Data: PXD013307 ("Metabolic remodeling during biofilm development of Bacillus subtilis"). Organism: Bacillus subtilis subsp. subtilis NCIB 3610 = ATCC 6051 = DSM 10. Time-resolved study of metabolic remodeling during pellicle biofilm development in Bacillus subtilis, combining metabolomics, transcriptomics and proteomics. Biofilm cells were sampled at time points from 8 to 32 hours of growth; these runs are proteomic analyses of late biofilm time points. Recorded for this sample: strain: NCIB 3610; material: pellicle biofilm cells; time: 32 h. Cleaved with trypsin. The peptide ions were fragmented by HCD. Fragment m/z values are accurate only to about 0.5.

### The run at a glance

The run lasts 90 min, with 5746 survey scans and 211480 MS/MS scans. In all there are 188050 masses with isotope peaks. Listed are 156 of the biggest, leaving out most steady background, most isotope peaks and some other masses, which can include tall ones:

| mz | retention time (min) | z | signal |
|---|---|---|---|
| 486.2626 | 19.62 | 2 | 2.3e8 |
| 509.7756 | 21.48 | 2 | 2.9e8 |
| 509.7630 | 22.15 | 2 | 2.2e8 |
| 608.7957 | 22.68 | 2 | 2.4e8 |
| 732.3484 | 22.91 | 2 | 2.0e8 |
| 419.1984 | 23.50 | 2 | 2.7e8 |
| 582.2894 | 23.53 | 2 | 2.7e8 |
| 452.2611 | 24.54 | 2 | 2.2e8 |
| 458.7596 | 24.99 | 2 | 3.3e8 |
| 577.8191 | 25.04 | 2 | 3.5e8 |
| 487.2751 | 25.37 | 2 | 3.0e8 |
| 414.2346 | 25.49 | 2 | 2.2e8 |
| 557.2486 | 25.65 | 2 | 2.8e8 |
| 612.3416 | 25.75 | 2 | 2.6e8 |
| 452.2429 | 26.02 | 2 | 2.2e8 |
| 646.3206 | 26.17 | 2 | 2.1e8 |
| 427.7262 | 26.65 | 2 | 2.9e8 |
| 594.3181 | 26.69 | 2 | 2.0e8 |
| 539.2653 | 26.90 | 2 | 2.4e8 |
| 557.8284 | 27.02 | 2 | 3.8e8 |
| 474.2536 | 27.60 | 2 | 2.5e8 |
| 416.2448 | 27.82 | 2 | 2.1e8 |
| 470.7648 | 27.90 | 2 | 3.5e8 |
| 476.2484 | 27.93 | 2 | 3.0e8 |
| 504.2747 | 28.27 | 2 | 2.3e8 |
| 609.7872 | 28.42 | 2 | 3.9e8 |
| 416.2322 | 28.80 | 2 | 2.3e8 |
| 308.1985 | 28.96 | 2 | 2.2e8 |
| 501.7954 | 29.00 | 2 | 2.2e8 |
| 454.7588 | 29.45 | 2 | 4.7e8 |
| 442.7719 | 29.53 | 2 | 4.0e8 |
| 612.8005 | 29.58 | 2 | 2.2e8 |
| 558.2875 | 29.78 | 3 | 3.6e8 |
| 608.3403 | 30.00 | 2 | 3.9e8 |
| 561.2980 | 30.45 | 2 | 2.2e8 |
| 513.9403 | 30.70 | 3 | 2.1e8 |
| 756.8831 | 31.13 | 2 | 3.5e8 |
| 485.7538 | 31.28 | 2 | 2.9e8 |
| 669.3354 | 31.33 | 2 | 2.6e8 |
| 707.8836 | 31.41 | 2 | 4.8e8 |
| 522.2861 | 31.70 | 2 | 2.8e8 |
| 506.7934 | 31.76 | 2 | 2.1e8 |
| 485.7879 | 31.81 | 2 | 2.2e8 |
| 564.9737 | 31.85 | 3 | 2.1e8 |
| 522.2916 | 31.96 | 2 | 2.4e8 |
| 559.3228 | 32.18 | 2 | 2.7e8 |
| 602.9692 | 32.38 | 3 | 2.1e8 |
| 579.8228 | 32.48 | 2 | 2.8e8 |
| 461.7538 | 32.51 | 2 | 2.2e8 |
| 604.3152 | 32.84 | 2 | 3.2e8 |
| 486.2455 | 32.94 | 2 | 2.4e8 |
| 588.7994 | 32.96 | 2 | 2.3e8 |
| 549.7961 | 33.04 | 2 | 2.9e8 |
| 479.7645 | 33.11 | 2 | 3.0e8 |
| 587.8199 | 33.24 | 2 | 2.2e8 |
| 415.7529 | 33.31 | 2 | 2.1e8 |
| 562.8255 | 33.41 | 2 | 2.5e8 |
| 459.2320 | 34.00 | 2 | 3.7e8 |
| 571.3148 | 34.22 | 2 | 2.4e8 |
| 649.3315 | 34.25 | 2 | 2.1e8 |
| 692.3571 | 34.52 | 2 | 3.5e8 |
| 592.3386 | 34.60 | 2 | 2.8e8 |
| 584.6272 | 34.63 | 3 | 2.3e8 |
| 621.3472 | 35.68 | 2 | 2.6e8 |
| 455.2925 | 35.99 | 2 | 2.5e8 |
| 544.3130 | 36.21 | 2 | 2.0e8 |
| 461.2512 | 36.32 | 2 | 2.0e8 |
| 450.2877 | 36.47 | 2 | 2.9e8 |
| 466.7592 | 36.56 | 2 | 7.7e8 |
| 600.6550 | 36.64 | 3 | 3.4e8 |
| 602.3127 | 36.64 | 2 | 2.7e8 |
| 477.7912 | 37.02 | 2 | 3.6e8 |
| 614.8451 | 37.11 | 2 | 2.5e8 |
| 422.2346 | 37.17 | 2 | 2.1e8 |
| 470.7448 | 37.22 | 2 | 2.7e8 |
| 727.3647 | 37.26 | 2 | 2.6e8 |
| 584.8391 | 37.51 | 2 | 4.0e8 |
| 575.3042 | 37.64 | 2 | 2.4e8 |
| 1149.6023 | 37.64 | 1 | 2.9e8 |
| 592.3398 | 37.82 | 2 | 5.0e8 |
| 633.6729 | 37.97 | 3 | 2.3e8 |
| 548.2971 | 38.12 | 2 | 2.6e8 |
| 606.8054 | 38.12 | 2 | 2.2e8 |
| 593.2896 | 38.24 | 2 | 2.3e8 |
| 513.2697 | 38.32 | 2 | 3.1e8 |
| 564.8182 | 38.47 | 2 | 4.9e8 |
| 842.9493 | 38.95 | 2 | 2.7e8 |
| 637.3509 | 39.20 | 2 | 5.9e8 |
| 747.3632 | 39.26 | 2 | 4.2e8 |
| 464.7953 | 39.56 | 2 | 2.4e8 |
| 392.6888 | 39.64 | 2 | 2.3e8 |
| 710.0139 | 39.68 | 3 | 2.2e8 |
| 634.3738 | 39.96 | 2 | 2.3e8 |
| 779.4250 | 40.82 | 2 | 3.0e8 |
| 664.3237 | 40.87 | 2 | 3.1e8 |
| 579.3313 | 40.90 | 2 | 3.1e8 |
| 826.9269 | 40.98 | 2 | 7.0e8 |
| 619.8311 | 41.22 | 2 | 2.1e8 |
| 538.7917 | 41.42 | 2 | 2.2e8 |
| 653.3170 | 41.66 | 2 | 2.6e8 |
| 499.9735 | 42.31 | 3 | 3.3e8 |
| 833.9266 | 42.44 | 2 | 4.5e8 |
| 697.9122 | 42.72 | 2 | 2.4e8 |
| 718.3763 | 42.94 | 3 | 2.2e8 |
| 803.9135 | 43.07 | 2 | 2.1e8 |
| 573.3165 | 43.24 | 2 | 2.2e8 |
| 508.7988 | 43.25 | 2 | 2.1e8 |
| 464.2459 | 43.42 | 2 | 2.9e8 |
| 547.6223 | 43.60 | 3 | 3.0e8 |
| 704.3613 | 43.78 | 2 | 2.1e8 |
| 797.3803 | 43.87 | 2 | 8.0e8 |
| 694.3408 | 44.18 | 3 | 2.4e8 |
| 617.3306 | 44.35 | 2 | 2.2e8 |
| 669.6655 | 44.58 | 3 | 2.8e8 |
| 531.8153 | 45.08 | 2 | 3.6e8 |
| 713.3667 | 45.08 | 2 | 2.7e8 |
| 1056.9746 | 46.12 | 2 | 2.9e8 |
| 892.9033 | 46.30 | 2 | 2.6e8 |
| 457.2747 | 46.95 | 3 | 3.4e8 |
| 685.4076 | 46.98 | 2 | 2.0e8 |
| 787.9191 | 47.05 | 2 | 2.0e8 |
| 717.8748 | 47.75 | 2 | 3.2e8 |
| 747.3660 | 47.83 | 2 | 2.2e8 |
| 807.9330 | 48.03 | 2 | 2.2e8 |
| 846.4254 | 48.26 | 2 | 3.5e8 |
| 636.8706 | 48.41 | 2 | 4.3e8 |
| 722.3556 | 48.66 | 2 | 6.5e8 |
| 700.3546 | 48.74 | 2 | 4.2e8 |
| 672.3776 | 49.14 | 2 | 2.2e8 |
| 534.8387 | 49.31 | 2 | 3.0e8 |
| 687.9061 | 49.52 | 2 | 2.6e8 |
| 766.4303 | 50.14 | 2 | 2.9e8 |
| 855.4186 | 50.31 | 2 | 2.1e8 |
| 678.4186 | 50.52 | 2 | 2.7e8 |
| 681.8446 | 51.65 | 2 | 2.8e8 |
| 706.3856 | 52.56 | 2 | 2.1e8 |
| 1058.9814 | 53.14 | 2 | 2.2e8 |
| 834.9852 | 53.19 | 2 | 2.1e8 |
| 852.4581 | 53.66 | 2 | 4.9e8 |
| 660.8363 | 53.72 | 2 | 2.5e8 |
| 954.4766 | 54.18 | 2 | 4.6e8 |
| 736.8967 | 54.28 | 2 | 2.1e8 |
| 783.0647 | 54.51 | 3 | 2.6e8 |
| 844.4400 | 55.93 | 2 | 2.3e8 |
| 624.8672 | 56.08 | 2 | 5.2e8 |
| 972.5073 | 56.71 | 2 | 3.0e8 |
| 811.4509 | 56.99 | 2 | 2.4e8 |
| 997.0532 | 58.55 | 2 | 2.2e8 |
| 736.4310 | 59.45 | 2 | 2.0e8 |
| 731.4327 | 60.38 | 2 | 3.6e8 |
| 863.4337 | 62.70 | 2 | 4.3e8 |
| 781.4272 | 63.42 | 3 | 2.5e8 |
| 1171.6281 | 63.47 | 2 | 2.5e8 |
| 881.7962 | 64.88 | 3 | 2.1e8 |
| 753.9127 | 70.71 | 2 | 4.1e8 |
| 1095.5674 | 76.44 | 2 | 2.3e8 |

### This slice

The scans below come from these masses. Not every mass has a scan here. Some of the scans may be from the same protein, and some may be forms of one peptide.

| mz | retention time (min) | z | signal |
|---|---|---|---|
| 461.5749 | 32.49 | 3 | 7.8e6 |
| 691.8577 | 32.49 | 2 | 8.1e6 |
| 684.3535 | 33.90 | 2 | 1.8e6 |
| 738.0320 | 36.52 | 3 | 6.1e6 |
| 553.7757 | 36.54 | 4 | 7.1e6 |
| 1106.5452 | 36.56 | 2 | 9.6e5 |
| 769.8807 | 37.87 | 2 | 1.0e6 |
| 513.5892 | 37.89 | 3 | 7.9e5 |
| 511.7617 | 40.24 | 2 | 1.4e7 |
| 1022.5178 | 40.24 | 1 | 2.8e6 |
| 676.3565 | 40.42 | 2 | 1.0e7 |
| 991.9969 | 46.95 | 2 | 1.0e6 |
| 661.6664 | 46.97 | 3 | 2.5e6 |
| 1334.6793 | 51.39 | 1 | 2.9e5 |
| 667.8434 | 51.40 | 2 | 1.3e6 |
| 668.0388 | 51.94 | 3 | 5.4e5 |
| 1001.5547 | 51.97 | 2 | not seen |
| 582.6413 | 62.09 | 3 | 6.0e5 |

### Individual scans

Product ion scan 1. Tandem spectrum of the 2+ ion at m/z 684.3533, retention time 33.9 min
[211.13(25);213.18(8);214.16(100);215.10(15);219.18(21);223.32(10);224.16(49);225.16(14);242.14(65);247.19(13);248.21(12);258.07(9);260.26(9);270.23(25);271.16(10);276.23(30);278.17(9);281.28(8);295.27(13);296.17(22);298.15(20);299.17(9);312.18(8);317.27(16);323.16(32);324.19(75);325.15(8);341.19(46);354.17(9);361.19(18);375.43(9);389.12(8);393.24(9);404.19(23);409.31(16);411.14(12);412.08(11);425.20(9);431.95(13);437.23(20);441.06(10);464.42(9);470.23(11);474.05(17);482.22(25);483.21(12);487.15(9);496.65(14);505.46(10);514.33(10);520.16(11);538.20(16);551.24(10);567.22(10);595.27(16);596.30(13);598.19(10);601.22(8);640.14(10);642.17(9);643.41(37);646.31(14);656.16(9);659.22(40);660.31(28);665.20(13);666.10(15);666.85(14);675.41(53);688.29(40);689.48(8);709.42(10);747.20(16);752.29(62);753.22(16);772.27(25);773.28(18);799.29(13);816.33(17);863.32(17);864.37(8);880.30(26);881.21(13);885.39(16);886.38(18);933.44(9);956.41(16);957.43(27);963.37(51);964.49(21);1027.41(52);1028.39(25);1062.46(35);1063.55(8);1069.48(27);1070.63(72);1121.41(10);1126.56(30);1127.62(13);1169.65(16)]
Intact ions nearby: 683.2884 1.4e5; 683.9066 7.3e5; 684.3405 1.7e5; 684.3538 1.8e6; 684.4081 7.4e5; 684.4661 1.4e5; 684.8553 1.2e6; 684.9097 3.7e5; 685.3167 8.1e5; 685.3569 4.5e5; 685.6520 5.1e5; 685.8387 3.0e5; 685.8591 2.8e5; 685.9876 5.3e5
Possible sequences:
  QLVFQSNM(ox)SGLK: very strong, 99%
Fragment assignments: 214.16 [a2+], 324.19 [b3-NH3+], 242.14 [b2+], 752.29 [y7+], 675.41 [precursor-H2O++], 1027.41 [y9+], 224.16 [b2-H2O+], 341.19 [b3+], 323.16 [b3-H2O+], 1126.56 [y10+], 880.30 [y8+], 1028.39 [y9+ isotope], 404.19 [y4+], 863.32 [y8-NH3+], 317.27 [y3+], 753.22 [y7+ isotope], 881.21 [y8+ isotope], 665.20 [y6+], 1127.62 [y10+ isotope], 470.23 [b4-H2O+], 514.33 [y9++], 551.24 [y5+], 260.26 [y2+], 864.37 [y8-NH3+ isotope]

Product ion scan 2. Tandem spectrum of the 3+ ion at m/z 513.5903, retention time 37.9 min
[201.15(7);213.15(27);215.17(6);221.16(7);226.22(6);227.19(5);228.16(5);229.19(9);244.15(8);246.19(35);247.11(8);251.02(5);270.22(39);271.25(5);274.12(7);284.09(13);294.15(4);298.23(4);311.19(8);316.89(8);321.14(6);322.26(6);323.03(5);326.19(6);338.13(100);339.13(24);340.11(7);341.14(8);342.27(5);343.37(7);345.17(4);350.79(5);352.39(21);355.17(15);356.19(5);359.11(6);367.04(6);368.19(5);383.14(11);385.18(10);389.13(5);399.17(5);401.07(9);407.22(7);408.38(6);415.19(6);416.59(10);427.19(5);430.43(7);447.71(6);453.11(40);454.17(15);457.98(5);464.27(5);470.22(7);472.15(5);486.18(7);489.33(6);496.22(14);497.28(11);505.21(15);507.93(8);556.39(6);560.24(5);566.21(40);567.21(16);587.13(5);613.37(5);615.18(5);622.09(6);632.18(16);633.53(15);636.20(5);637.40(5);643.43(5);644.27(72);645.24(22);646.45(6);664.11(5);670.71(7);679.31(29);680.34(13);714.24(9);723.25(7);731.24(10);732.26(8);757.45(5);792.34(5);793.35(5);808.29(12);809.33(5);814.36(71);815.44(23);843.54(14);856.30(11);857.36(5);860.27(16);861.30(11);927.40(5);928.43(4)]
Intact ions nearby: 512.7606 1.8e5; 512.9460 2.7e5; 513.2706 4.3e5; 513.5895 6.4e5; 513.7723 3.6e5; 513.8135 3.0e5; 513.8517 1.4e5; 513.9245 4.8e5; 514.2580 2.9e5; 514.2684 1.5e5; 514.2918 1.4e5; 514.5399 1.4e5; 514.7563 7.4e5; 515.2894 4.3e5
Possible sequences:
  C(cam)IDKDVELLDYR: very strong, 99%
Fragment assignments: 338.13 [y2+], 566.21 [y4+], 453.11 [y3+], 246.19 [a2+], 679.31 [y5+], 632.18 [b5+], 567.21 [y4+ isotope], 860.27 [b7+], 633.53 [y10++], 680.34 [y5+ isotope], 808.29 [y6+], 861.30 [b7+ isotope], 731.24 [b6+], 714.24 [b6-NH3+], 274.12 [b2+], 809.33 [y6+ isotope], 389.13 [b3+], 615.18 [b5-NH3+]

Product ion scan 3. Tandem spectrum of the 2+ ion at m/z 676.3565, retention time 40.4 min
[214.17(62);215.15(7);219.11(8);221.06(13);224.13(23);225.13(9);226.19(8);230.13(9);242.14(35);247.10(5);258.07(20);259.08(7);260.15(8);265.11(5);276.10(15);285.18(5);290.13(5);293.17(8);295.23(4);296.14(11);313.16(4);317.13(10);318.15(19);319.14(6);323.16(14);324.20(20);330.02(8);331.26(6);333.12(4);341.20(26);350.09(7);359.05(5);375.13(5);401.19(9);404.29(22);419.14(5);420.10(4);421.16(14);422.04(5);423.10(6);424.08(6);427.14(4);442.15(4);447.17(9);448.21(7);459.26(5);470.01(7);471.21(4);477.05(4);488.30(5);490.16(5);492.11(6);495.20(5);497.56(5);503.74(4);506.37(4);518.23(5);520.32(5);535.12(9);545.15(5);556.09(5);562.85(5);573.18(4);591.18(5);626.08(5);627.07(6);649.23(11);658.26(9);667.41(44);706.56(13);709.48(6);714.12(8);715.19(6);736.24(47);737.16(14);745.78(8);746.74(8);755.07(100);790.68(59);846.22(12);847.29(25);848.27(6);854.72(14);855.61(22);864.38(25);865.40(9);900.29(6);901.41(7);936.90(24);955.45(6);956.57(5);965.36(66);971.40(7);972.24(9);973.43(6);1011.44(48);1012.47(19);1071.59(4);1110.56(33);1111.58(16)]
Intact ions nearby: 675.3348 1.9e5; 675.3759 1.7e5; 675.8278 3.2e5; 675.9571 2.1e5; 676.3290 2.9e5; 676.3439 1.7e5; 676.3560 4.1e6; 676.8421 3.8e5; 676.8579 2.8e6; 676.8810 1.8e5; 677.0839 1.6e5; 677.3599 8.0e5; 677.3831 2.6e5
Against scan 1, this peptide measures about 15.99 Da lighter. The peaks in common include scan 1's b2+, b3+, y2+, y3+ and y4+. Moved by the same mass: scan 1's y6+ to 649.23, y7+ to 736.24, y8+ to 864.38, y9+ to 1011.44, y10+ to 1110.56.
Possible sequences:
  QLVFQSNMSGLK: very strong, 99%
Fragment assignments: 214.17 [a2+], 1011.44 [y9+], 736.24 [y7+], 667.41 [precursor-H2O++], 242.14 [b2+], 1110.56 [y10+], 341.20 [b3+], 864.38 [y8+], 224.13 [b2-H2O+], 404.29 [y4+], 324.20 [b3-NH3+], 1012.47 [y9+ isotope], 1111.58 [y10+ isotope], 323.16 [b3-H2O+], 737.16 [y7+ isotope], 649.23 [y6+], 317.13 [y3+], 865.40 [y8+ isotope], 260.15 [y2+], 488.30 [b4+], 518.23 [y5-NH3+], 313.16 [a3+]

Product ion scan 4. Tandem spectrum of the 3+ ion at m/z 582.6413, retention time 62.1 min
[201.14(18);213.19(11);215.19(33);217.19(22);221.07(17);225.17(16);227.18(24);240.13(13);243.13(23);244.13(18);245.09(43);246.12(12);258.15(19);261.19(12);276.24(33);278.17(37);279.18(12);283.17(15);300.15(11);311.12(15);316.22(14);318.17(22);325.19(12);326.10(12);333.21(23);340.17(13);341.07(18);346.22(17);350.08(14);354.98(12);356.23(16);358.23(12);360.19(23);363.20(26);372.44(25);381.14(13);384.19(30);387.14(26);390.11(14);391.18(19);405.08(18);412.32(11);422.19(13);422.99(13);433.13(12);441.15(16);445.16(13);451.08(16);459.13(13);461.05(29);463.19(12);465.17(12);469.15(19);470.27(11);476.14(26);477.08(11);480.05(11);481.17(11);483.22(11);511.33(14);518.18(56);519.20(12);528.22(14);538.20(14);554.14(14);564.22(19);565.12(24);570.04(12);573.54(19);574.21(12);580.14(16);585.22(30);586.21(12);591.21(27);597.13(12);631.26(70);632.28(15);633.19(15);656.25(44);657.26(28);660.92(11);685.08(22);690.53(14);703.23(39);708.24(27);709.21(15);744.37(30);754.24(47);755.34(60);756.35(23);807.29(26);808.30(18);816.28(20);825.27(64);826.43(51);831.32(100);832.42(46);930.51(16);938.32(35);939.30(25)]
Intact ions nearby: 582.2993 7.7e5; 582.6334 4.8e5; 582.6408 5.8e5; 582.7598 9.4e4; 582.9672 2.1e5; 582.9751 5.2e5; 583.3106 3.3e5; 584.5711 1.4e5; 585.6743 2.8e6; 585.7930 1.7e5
Possible sequences:
  EITDEDLVSLILEEK: very strong, 99%
Fragment assignments: 831.32 [y7+], 631.26 [y5+], 518.18 [y4+], 832.42 [y7+ isotope], 703.23 [b6+], 215.19 [a2+], 276.24 [y2+], 744.37 [y6+], 387.14 [y3-H2O+], 243.13 [b2+], 816.28 [b7+], 405.08 [y3+], 441.15 [b4-H2O+], 930.51 [y8+], 632.28 [y5+ isotope], 459.13 [b4+], 519.20 [y4+ isotope]

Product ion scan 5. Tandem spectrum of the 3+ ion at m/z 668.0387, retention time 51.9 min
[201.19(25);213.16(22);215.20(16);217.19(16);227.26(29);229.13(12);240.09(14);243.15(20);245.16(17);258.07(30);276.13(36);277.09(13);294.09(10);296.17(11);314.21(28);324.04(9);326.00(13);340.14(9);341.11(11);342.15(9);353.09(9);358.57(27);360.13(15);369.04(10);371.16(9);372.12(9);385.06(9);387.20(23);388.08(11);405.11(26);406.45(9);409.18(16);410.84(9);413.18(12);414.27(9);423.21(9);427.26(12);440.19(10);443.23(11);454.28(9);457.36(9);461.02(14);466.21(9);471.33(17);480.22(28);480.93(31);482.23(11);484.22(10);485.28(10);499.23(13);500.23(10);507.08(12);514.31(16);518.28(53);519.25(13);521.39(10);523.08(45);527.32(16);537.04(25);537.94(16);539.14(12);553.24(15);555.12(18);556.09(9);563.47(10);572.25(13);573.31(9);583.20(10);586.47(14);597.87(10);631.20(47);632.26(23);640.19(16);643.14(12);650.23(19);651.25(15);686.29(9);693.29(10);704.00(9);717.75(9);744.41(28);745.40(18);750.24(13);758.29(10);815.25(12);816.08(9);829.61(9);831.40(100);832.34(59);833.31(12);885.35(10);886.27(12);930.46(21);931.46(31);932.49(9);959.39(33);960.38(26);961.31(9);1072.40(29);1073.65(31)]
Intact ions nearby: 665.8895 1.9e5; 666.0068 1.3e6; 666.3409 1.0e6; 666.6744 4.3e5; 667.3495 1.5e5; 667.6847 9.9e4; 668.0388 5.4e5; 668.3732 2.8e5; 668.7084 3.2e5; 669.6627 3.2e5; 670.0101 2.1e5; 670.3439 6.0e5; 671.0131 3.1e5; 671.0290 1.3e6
Relative to scan 4, the neutral mass is about 256.19 Da heavier. Recurring here: scan 4's y2+, y3+, y4+, y5+, y6+, y7+ and y8+. Moved by the same mass: that scan's b2+ to 499.23 (b4+ here), b6+ to 959.39 (b8+ here), b7+ to 1072.40 (b9+ here).
Possible sequences:
  KKEITDEDLVSLILEEK: very strong, 99%
Fragment assignments: 831.40 [y7+], 832.34 [y7+ isotope], 518.28 [y4+], 631.20 [y5+], 276.13 [y2+], 959.39 [b8+], 258.07 [y2-H2O+], 1072.40 [b9+], 480.22 [b8++], 744.41 [y6+], 405.11 [y3+], 632.26 [y5+ isotope], 930.46 [y8+], 586.47 [b10++], 240.09 [b2-NH3+], 519.25 [y4+ isotope], 499.23 [b4+], 229.13 [a2+], 482.23 [b4-NH3+], 686.29 [b12++]

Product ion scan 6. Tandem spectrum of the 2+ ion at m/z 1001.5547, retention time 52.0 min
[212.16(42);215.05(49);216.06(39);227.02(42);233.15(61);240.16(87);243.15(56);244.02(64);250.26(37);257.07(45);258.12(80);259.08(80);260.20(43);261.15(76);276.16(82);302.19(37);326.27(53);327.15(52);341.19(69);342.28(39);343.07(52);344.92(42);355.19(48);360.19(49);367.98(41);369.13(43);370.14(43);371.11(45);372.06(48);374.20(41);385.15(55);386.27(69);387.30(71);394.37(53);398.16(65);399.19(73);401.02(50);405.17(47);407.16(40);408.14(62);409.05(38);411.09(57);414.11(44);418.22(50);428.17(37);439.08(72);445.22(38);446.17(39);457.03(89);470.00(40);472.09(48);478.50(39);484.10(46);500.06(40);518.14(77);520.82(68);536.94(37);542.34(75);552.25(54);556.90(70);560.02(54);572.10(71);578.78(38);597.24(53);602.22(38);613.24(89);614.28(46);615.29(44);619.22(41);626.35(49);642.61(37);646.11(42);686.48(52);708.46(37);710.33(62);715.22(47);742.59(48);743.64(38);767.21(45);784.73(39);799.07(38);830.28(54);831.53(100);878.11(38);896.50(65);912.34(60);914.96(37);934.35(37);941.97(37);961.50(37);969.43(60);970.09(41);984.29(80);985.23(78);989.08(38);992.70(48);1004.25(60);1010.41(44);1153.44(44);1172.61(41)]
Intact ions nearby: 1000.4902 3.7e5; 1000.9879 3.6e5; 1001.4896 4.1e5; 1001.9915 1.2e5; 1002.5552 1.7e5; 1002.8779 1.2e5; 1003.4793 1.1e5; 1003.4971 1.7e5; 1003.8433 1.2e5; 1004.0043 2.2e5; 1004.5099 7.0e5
The same neutral mass as scan 5, at another charge and at about the same time. Shared peaks include that scan's y2+, y3+, y4+ and y7+.
Possible sequences:
  KKEITDEDLVSLILEEK: strong, 95%
Fragment assignments: 831.53 [y7+], 276.16 [y2+], 518.14 [y4+], 386.27 [b3+], 992.70 [precursor-H2O++], 405.17 [y3+], 257.07 [b2+]

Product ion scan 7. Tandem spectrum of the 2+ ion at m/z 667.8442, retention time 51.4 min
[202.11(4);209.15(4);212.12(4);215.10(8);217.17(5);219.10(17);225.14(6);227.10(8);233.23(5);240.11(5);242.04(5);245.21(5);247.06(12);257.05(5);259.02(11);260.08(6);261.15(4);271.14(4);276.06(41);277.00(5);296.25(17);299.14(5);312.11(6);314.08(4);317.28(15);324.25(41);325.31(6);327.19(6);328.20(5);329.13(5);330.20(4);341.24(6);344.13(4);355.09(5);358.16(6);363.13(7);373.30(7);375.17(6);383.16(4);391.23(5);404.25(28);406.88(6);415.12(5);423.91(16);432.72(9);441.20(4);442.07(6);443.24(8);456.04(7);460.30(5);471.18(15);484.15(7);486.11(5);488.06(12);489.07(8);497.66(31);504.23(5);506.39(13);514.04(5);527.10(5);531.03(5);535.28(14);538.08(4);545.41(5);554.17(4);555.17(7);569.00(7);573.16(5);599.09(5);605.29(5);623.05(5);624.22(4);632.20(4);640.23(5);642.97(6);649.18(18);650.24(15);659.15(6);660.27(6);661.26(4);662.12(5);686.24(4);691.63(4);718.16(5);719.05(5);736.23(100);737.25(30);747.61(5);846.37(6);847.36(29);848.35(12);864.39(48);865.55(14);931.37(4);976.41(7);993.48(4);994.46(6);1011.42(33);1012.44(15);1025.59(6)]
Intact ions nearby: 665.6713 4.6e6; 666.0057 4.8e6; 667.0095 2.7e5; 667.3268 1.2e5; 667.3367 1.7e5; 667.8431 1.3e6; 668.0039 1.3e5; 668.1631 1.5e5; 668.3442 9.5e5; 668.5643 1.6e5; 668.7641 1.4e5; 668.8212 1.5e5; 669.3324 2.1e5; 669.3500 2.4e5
Against scan 3, the neutral mass is about 17.02 Da lighter. Recurring here: that scan's y3+, y4+, y6+, y7+, y8+ and y9+. Shifted by that mass: that scan's b2+ to 225.14, b3+ to 324.25, b4+ to 471.18.
Possible sequences:
  (pyro)-QLVFQSNMSGLK: very strong, 99%
Fragment assignments: 736.23 [y7+], 864.39 [y8+], 324.25 [b3+], 1011.42 [y9+], 737.25 [y7+ isotope], 847.36 [y8-NH3+], 404.25 [y4+], 649.18 [y6+], 296.25 [a3+], 423.91 [y8-H2O++], 471.18 [b4+], 317.28 [y3+], 1012.44 [y9+ isotope], 865.55 [y8+ isotope], 535.28 [y5+], 506.39 [y9++], 848.35 [y8-NH3+ isotope], 432.72 [y8++], 443.24 [a4+], 225.14 [b2+], 846.37 [y8-H2O+], 994.46 [y9-NH3+], 299.14 [y3-H2O+], 931.37 [b8+], 993.48 [y9-H2O+], 686.24 [b6+]

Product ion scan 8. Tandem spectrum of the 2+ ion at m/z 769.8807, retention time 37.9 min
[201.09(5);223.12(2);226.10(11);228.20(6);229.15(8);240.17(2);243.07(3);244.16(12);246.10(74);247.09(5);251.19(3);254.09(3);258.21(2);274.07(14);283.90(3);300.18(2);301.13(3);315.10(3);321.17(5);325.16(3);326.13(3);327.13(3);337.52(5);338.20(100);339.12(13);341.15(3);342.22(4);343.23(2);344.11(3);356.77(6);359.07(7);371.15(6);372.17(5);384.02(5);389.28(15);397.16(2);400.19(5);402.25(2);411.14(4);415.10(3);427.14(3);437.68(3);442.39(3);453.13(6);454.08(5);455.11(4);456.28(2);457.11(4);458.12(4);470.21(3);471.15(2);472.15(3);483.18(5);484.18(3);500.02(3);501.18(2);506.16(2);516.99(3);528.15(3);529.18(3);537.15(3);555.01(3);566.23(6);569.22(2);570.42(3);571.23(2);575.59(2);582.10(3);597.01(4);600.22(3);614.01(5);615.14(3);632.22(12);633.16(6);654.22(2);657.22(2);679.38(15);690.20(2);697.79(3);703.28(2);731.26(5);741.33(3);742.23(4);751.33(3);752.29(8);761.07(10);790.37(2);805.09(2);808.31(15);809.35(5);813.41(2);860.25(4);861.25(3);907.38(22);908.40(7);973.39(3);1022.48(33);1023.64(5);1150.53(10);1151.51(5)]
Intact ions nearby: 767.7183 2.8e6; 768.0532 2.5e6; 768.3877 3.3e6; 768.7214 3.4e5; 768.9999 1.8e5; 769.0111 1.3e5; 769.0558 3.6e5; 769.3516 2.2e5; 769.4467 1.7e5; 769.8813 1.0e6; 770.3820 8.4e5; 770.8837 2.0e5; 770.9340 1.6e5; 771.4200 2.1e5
The same neutral mass as scan 2, at another charge and at about the same time. Recurring here: scan 2's b5+, b6+, b7+, y2+, y3+, y4+, y5+ and y6+.
Possible sequences:
  C(cam)IDKDVELLDYR: very strong, 99%
Fragment assignments: 338.20 [y2+], 246.10 [a2+], 1022.48 [y8+], 907.38 [y7+], 679.38 [y5+], 808.31 [y6+], 389.28 [b3+], 274.07 [b2+], 632.22 [b5+], 761.07 [precursor-H2O++], 1150.53 [y9+], 908.40 [y7+ isotope], 371.15 [b3-H2O+], 453.13 [y3+], 566.23 [y4+], 633.16 [b5+ isotope], 1023.64 [y8+ isotope], 1151.51 [y9+ isotope], 809.35 [y6+ isotope], 731.26 [b6+], 860.25 [b7+], 861.25 [b7+ isotope], 973.39 [b8+], 790.37 [y6-H2O+]

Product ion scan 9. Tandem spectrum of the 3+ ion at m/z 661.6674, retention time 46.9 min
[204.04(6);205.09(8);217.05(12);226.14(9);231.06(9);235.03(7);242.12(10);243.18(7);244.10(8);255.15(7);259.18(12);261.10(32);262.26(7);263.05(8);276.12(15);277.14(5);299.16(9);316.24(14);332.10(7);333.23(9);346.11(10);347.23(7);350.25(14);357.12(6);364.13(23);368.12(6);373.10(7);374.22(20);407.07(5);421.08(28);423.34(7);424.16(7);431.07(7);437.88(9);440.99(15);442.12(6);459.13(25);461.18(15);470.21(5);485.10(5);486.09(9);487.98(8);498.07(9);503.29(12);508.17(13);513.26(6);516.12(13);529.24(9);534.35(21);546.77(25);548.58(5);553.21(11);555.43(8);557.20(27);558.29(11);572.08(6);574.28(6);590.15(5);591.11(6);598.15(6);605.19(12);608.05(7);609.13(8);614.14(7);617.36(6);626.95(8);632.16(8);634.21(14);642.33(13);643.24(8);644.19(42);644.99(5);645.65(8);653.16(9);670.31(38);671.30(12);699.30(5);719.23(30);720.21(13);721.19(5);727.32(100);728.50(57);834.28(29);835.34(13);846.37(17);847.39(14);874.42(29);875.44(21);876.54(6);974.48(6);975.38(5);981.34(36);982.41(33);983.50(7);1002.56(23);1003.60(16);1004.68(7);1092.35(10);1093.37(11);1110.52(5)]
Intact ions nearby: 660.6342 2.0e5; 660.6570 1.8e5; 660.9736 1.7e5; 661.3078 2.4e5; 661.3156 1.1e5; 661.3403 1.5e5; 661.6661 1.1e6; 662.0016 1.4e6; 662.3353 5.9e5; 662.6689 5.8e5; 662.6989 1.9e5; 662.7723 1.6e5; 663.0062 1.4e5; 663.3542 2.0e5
Possible sequences:
  DRLTALGFQFDSEEINK: very strong, 99%
Fragment assignments: 727.32 [b7+], 728.50 [b7+ isotope], 670.31 [b6+], 981.34 [y8+], 261.10 [y2+], 719.23 [y6+], 874.42 [b8+], 834.28 [y7+], 557.20 [b5+], 1002.56 [b9+], 364.13 [b7++], 875.44 [b8+ isotope], 374.22 [y3+], 1003.60 [b9+ isotope], 642.33 [a6+], 835.34 [y7+ isotope], 720.21 [y6+ isotope], 503.29 [y4+], 671.30 [b6+ isotope], 558.29 [b5+ isotope], 437.88 [b8++], 529.24 [a5+], 486.09 [b4+ or y4-NH3+], 555.43 [y9++], 632.16 [y5+], 368.12 [b3-NH3+], 699.30 [a7+]

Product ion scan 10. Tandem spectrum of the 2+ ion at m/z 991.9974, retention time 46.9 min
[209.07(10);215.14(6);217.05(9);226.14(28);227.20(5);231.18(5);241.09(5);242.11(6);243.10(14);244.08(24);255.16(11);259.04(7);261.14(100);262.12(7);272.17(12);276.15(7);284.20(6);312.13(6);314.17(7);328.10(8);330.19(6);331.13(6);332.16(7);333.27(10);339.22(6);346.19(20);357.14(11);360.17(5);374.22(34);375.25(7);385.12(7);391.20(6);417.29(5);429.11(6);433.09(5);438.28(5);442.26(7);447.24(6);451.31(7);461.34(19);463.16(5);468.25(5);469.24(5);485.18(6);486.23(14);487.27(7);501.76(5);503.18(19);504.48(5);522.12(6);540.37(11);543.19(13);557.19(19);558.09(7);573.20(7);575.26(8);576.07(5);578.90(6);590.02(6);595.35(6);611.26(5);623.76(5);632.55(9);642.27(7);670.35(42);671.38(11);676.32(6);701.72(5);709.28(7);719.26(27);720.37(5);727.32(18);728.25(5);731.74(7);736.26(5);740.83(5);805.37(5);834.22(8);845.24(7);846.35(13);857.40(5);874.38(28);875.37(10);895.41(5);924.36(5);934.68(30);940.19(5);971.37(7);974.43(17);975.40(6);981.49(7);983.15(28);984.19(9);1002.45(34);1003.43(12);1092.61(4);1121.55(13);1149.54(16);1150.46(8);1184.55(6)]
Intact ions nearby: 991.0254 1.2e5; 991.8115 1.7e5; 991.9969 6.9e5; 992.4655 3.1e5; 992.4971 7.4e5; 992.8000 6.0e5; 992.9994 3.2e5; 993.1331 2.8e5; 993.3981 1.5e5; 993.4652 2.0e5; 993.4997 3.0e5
Same neutral mass as scan 9, in a different charge state and at about the same time. Recurring here: scan 9's b7+, b8+, b9+, y2+, y3+, y4+, y6+ and y7+.
Possible sequences:
  DRLTALGFQFDSEEINK: very strong, 99%
Fragment assignments: 261.14 [y2+], 670.35 [b6+], 1002.45 [b9+], 374.22 [y3+], 934.68 [y16++], 874.38 [b8+], 983.15 [precursor-H2O++], 719.26 [y6+], 244.08 [a2+ or y2-NH3+], 557.19 [b5+], 503.18 [y4+], 727.32 [b7+], 974.43 [a9+], 1149.54 [b10+], 486.23 [b4+], 243.10 [y2-H2O+], 1121.55 [a10+], 272.17 [b2+], 1003.43 [b9+ isotope], 255.16 [b2-NH3+], 357.14 [a3+ or y3-NH3+], 671.38 [b6+ isotope], 875.37 [b8+ isotope], 1150.46 [b10+ isotope], 834.22 [y7+], 385.12 [b3+], 709.28 [b7-H2O+], 375.25 [y3+ isotope], 558.09 [b5+ isotope], 642.27 [a6+], 485.18 [y4-H2O+], 468.25 [b4-H2O+], 857.40 [b8-NH3+], 720.37 [y6+ isotope], 728.25 [b7+ isotope]

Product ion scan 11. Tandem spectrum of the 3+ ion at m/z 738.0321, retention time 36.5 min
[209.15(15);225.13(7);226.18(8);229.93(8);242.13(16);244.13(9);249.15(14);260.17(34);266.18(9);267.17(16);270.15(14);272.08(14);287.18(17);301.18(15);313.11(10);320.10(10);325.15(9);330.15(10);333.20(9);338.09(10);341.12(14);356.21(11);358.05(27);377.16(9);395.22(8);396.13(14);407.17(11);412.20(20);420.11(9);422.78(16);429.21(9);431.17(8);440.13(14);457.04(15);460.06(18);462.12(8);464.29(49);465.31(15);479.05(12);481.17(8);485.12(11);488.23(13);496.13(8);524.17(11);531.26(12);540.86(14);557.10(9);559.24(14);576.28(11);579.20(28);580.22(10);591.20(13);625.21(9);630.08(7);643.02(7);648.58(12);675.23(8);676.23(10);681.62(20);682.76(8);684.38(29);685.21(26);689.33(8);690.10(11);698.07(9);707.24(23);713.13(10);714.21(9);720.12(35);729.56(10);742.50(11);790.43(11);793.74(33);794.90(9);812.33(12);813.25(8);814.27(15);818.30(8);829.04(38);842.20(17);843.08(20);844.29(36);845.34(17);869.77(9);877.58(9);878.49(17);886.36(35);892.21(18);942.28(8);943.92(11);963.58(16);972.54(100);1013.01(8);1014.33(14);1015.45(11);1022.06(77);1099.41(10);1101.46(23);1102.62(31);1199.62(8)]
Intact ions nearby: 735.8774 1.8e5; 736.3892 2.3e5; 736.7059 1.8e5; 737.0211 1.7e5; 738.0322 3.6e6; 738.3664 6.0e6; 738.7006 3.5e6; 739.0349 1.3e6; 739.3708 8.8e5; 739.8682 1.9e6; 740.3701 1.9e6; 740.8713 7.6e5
Possible sequences:
  AVVGDNAFAHESGIHQDGFLK: very strong, 99%
Fragment assignments: 464.29 [y4+], 829.04 [y15++], 844.29 [y7+], 886.36 [y16++], 720.12 [y13++], 260.17 [y2+], 793.74 [y14++], 684.38 [y12++], 579.20 [y5+], 707.24 [y6+], 1101.46 [y10+], 422.78 [y7++], 242.13 [a3+ or y2-H2O+], 465.31 [y4+ isotope], 1014.33 [y9+], 270.15 [b3+], 407.17 [y3+], 1015.45 [y9+ isotope], 580.22 [y5+ isotope]

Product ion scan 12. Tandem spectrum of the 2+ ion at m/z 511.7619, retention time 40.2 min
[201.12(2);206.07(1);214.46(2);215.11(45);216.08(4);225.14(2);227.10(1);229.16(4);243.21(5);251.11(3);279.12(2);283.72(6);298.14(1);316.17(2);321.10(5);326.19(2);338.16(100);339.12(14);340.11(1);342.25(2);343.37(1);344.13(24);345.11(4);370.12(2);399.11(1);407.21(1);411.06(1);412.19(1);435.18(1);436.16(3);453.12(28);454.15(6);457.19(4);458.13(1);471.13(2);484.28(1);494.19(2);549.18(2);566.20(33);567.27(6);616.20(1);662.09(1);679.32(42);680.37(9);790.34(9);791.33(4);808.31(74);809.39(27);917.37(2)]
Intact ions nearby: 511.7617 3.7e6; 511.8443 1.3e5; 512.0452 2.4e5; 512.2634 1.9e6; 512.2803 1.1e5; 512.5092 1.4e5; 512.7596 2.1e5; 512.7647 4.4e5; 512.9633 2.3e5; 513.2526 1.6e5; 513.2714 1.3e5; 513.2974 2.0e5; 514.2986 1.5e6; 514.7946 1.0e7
Relative to scan 8, this peptide measures about 516.24 Da lighter. Shared peaks include scan 8's y2+, y3+, y4+, y5+ and y6+. Shifted by that mass: scan 8's b6+ to 215.11 (b2+ here), b7+ to 344.13 (b3+ here), b8+ to 457.19 (b4+ here).
Possible sequences:
  DVELLDYR: very strong, 99%
Fragment assignments: 338.16 [y2+], 808.31 [y6+], 215.11 [b2+], 679.32 [y5+], 566.20 [y4+], 453.12 [y3+], 809.39 [y6+ isotope], 344.13 [b3+], 790.34 [y6-H2O+], 680.37 [y5+ isotope], 567.27 [y4+ isotope], 283.72 [y4++], 454.15 [y3+ isotope], 321.10 [y2-NH3+], 457.19 [b4+], 436.16 [y3-NH3+], 549.18 [y4-NH3+], 458.13 [b4+ isotope]

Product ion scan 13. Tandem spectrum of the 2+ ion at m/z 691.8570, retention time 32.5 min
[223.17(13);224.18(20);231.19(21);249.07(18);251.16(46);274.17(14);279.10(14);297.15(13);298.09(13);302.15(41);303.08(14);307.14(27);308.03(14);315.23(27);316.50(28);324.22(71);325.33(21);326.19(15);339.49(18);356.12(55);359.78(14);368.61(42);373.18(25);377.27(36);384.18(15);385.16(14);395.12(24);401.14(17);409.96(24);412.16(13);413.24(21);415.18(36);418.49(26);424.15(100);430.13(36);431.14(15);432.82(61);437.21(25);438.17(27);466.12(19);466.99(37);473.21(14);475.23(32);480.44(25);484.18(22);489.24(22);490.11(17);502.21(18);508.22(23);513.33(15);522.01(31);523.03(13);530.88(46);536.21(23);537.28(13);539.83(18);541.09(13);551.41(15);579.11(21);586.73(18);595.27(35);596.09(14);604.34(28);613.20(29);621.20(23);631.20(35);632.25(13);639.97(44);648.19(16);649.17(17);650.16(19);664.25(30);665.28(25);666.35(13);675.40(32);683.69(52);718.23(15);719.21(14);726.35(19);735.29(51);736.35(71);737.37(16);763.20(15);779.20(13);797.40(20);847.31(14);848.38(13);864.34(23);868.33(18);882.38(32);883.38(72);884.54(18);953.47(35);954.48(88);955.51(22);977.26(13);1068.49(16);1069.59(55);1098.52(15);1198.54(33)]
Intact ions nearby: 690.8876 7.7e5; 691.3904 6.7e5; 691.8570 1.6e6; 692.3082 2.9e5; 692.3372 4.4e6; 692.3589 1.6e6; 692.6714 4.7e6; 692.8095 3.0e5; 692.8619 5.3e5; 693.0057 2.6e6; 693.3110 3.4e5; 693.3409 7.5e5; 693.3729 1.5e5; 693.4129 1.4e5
Possible sequences:
  KGEDAFAQVYVR: very strong, 99%
Fragment assignments: 424.15 [b8++], 735.29 [y6+], 430.13 [b4+], 953.47 [y8+], 882.38 [y7+], 664.25 [y5+], 315.23 [b3+], 437.21 [y3+], 536.21 [y4+], 484.18 [b5-NH3+], 413.24 [b4-NH3+], 1068.49 [y9+], 648.19 [b6+], 274.17 [y2+], 847.31 [b8+], 473.21 [a5+], 412.16 [b4-H2O+], 298.09 [b3-NH3+], 297.15 [b3-H2O+]

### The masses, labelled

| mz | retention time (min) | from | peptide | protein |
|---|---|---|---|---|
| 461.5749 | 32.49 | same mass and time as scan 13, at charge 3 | KGEDAFAQVYVR | leuA |
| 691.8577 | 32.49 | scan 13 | KGEDAFAQVYVR | leuA |
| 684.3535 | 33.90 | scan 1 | QLVFQSNM(ox)SGLK | leuA |
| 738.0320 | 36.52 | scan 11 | AVVGDNAFAHESGIHQDGFLK | leuA |
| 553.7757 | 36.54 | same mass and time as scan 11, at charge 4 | AVVGDNAFAHESGIHQDGFLK | leuA |
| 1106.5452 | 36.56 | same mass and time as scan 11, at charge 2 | AVVGDNAFAHESGIHQDGFLK | leuA |
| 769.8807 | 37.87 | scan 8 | C(cam)IDKDVELLDYR | leuA |
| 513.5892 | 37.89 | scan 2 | C(cam)IDKDVELLDYR | leuA |
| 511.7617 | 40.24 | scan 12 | DVELLDYR | leuA |
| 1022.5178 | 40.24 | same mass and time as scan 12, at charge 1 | DVELLDYR | leuA |
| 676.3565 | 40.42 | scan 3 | QLVFQSNMSGLK | leuA |
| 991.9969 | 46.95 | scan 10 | DRLTALGFQFDSEEINK | leuA |
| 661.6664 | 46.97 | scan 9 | DRLTALGFQFDSEEINK | leuA |
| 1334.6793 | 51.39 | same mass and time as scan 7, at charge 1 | (pyro)-QLVFQSNMSGLK | leuA |
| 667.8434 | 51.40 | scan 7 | (pyro)-QLVFQSNMSGLK | leuA |
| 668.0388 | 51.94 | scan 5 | KKEITDEDLVSLILEEK | leuA |
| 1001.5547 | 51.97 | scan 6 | KKEITDEDLVSLILEEK | leuA |
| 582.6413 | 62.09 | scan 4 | EITDEDLVSLILEEK | leuA |

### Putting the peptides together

- Scans 1, 2, 3, 4, 5, 6, 7, 8, 9, 10, 11, 12 and 13: 8 peptides of 2-isopropylmalate synthase (leuA, P94565). These scans cover residues 285-305, 338-354, 366-382, 440-451, 457-468 and 500-511 of its 518 residues.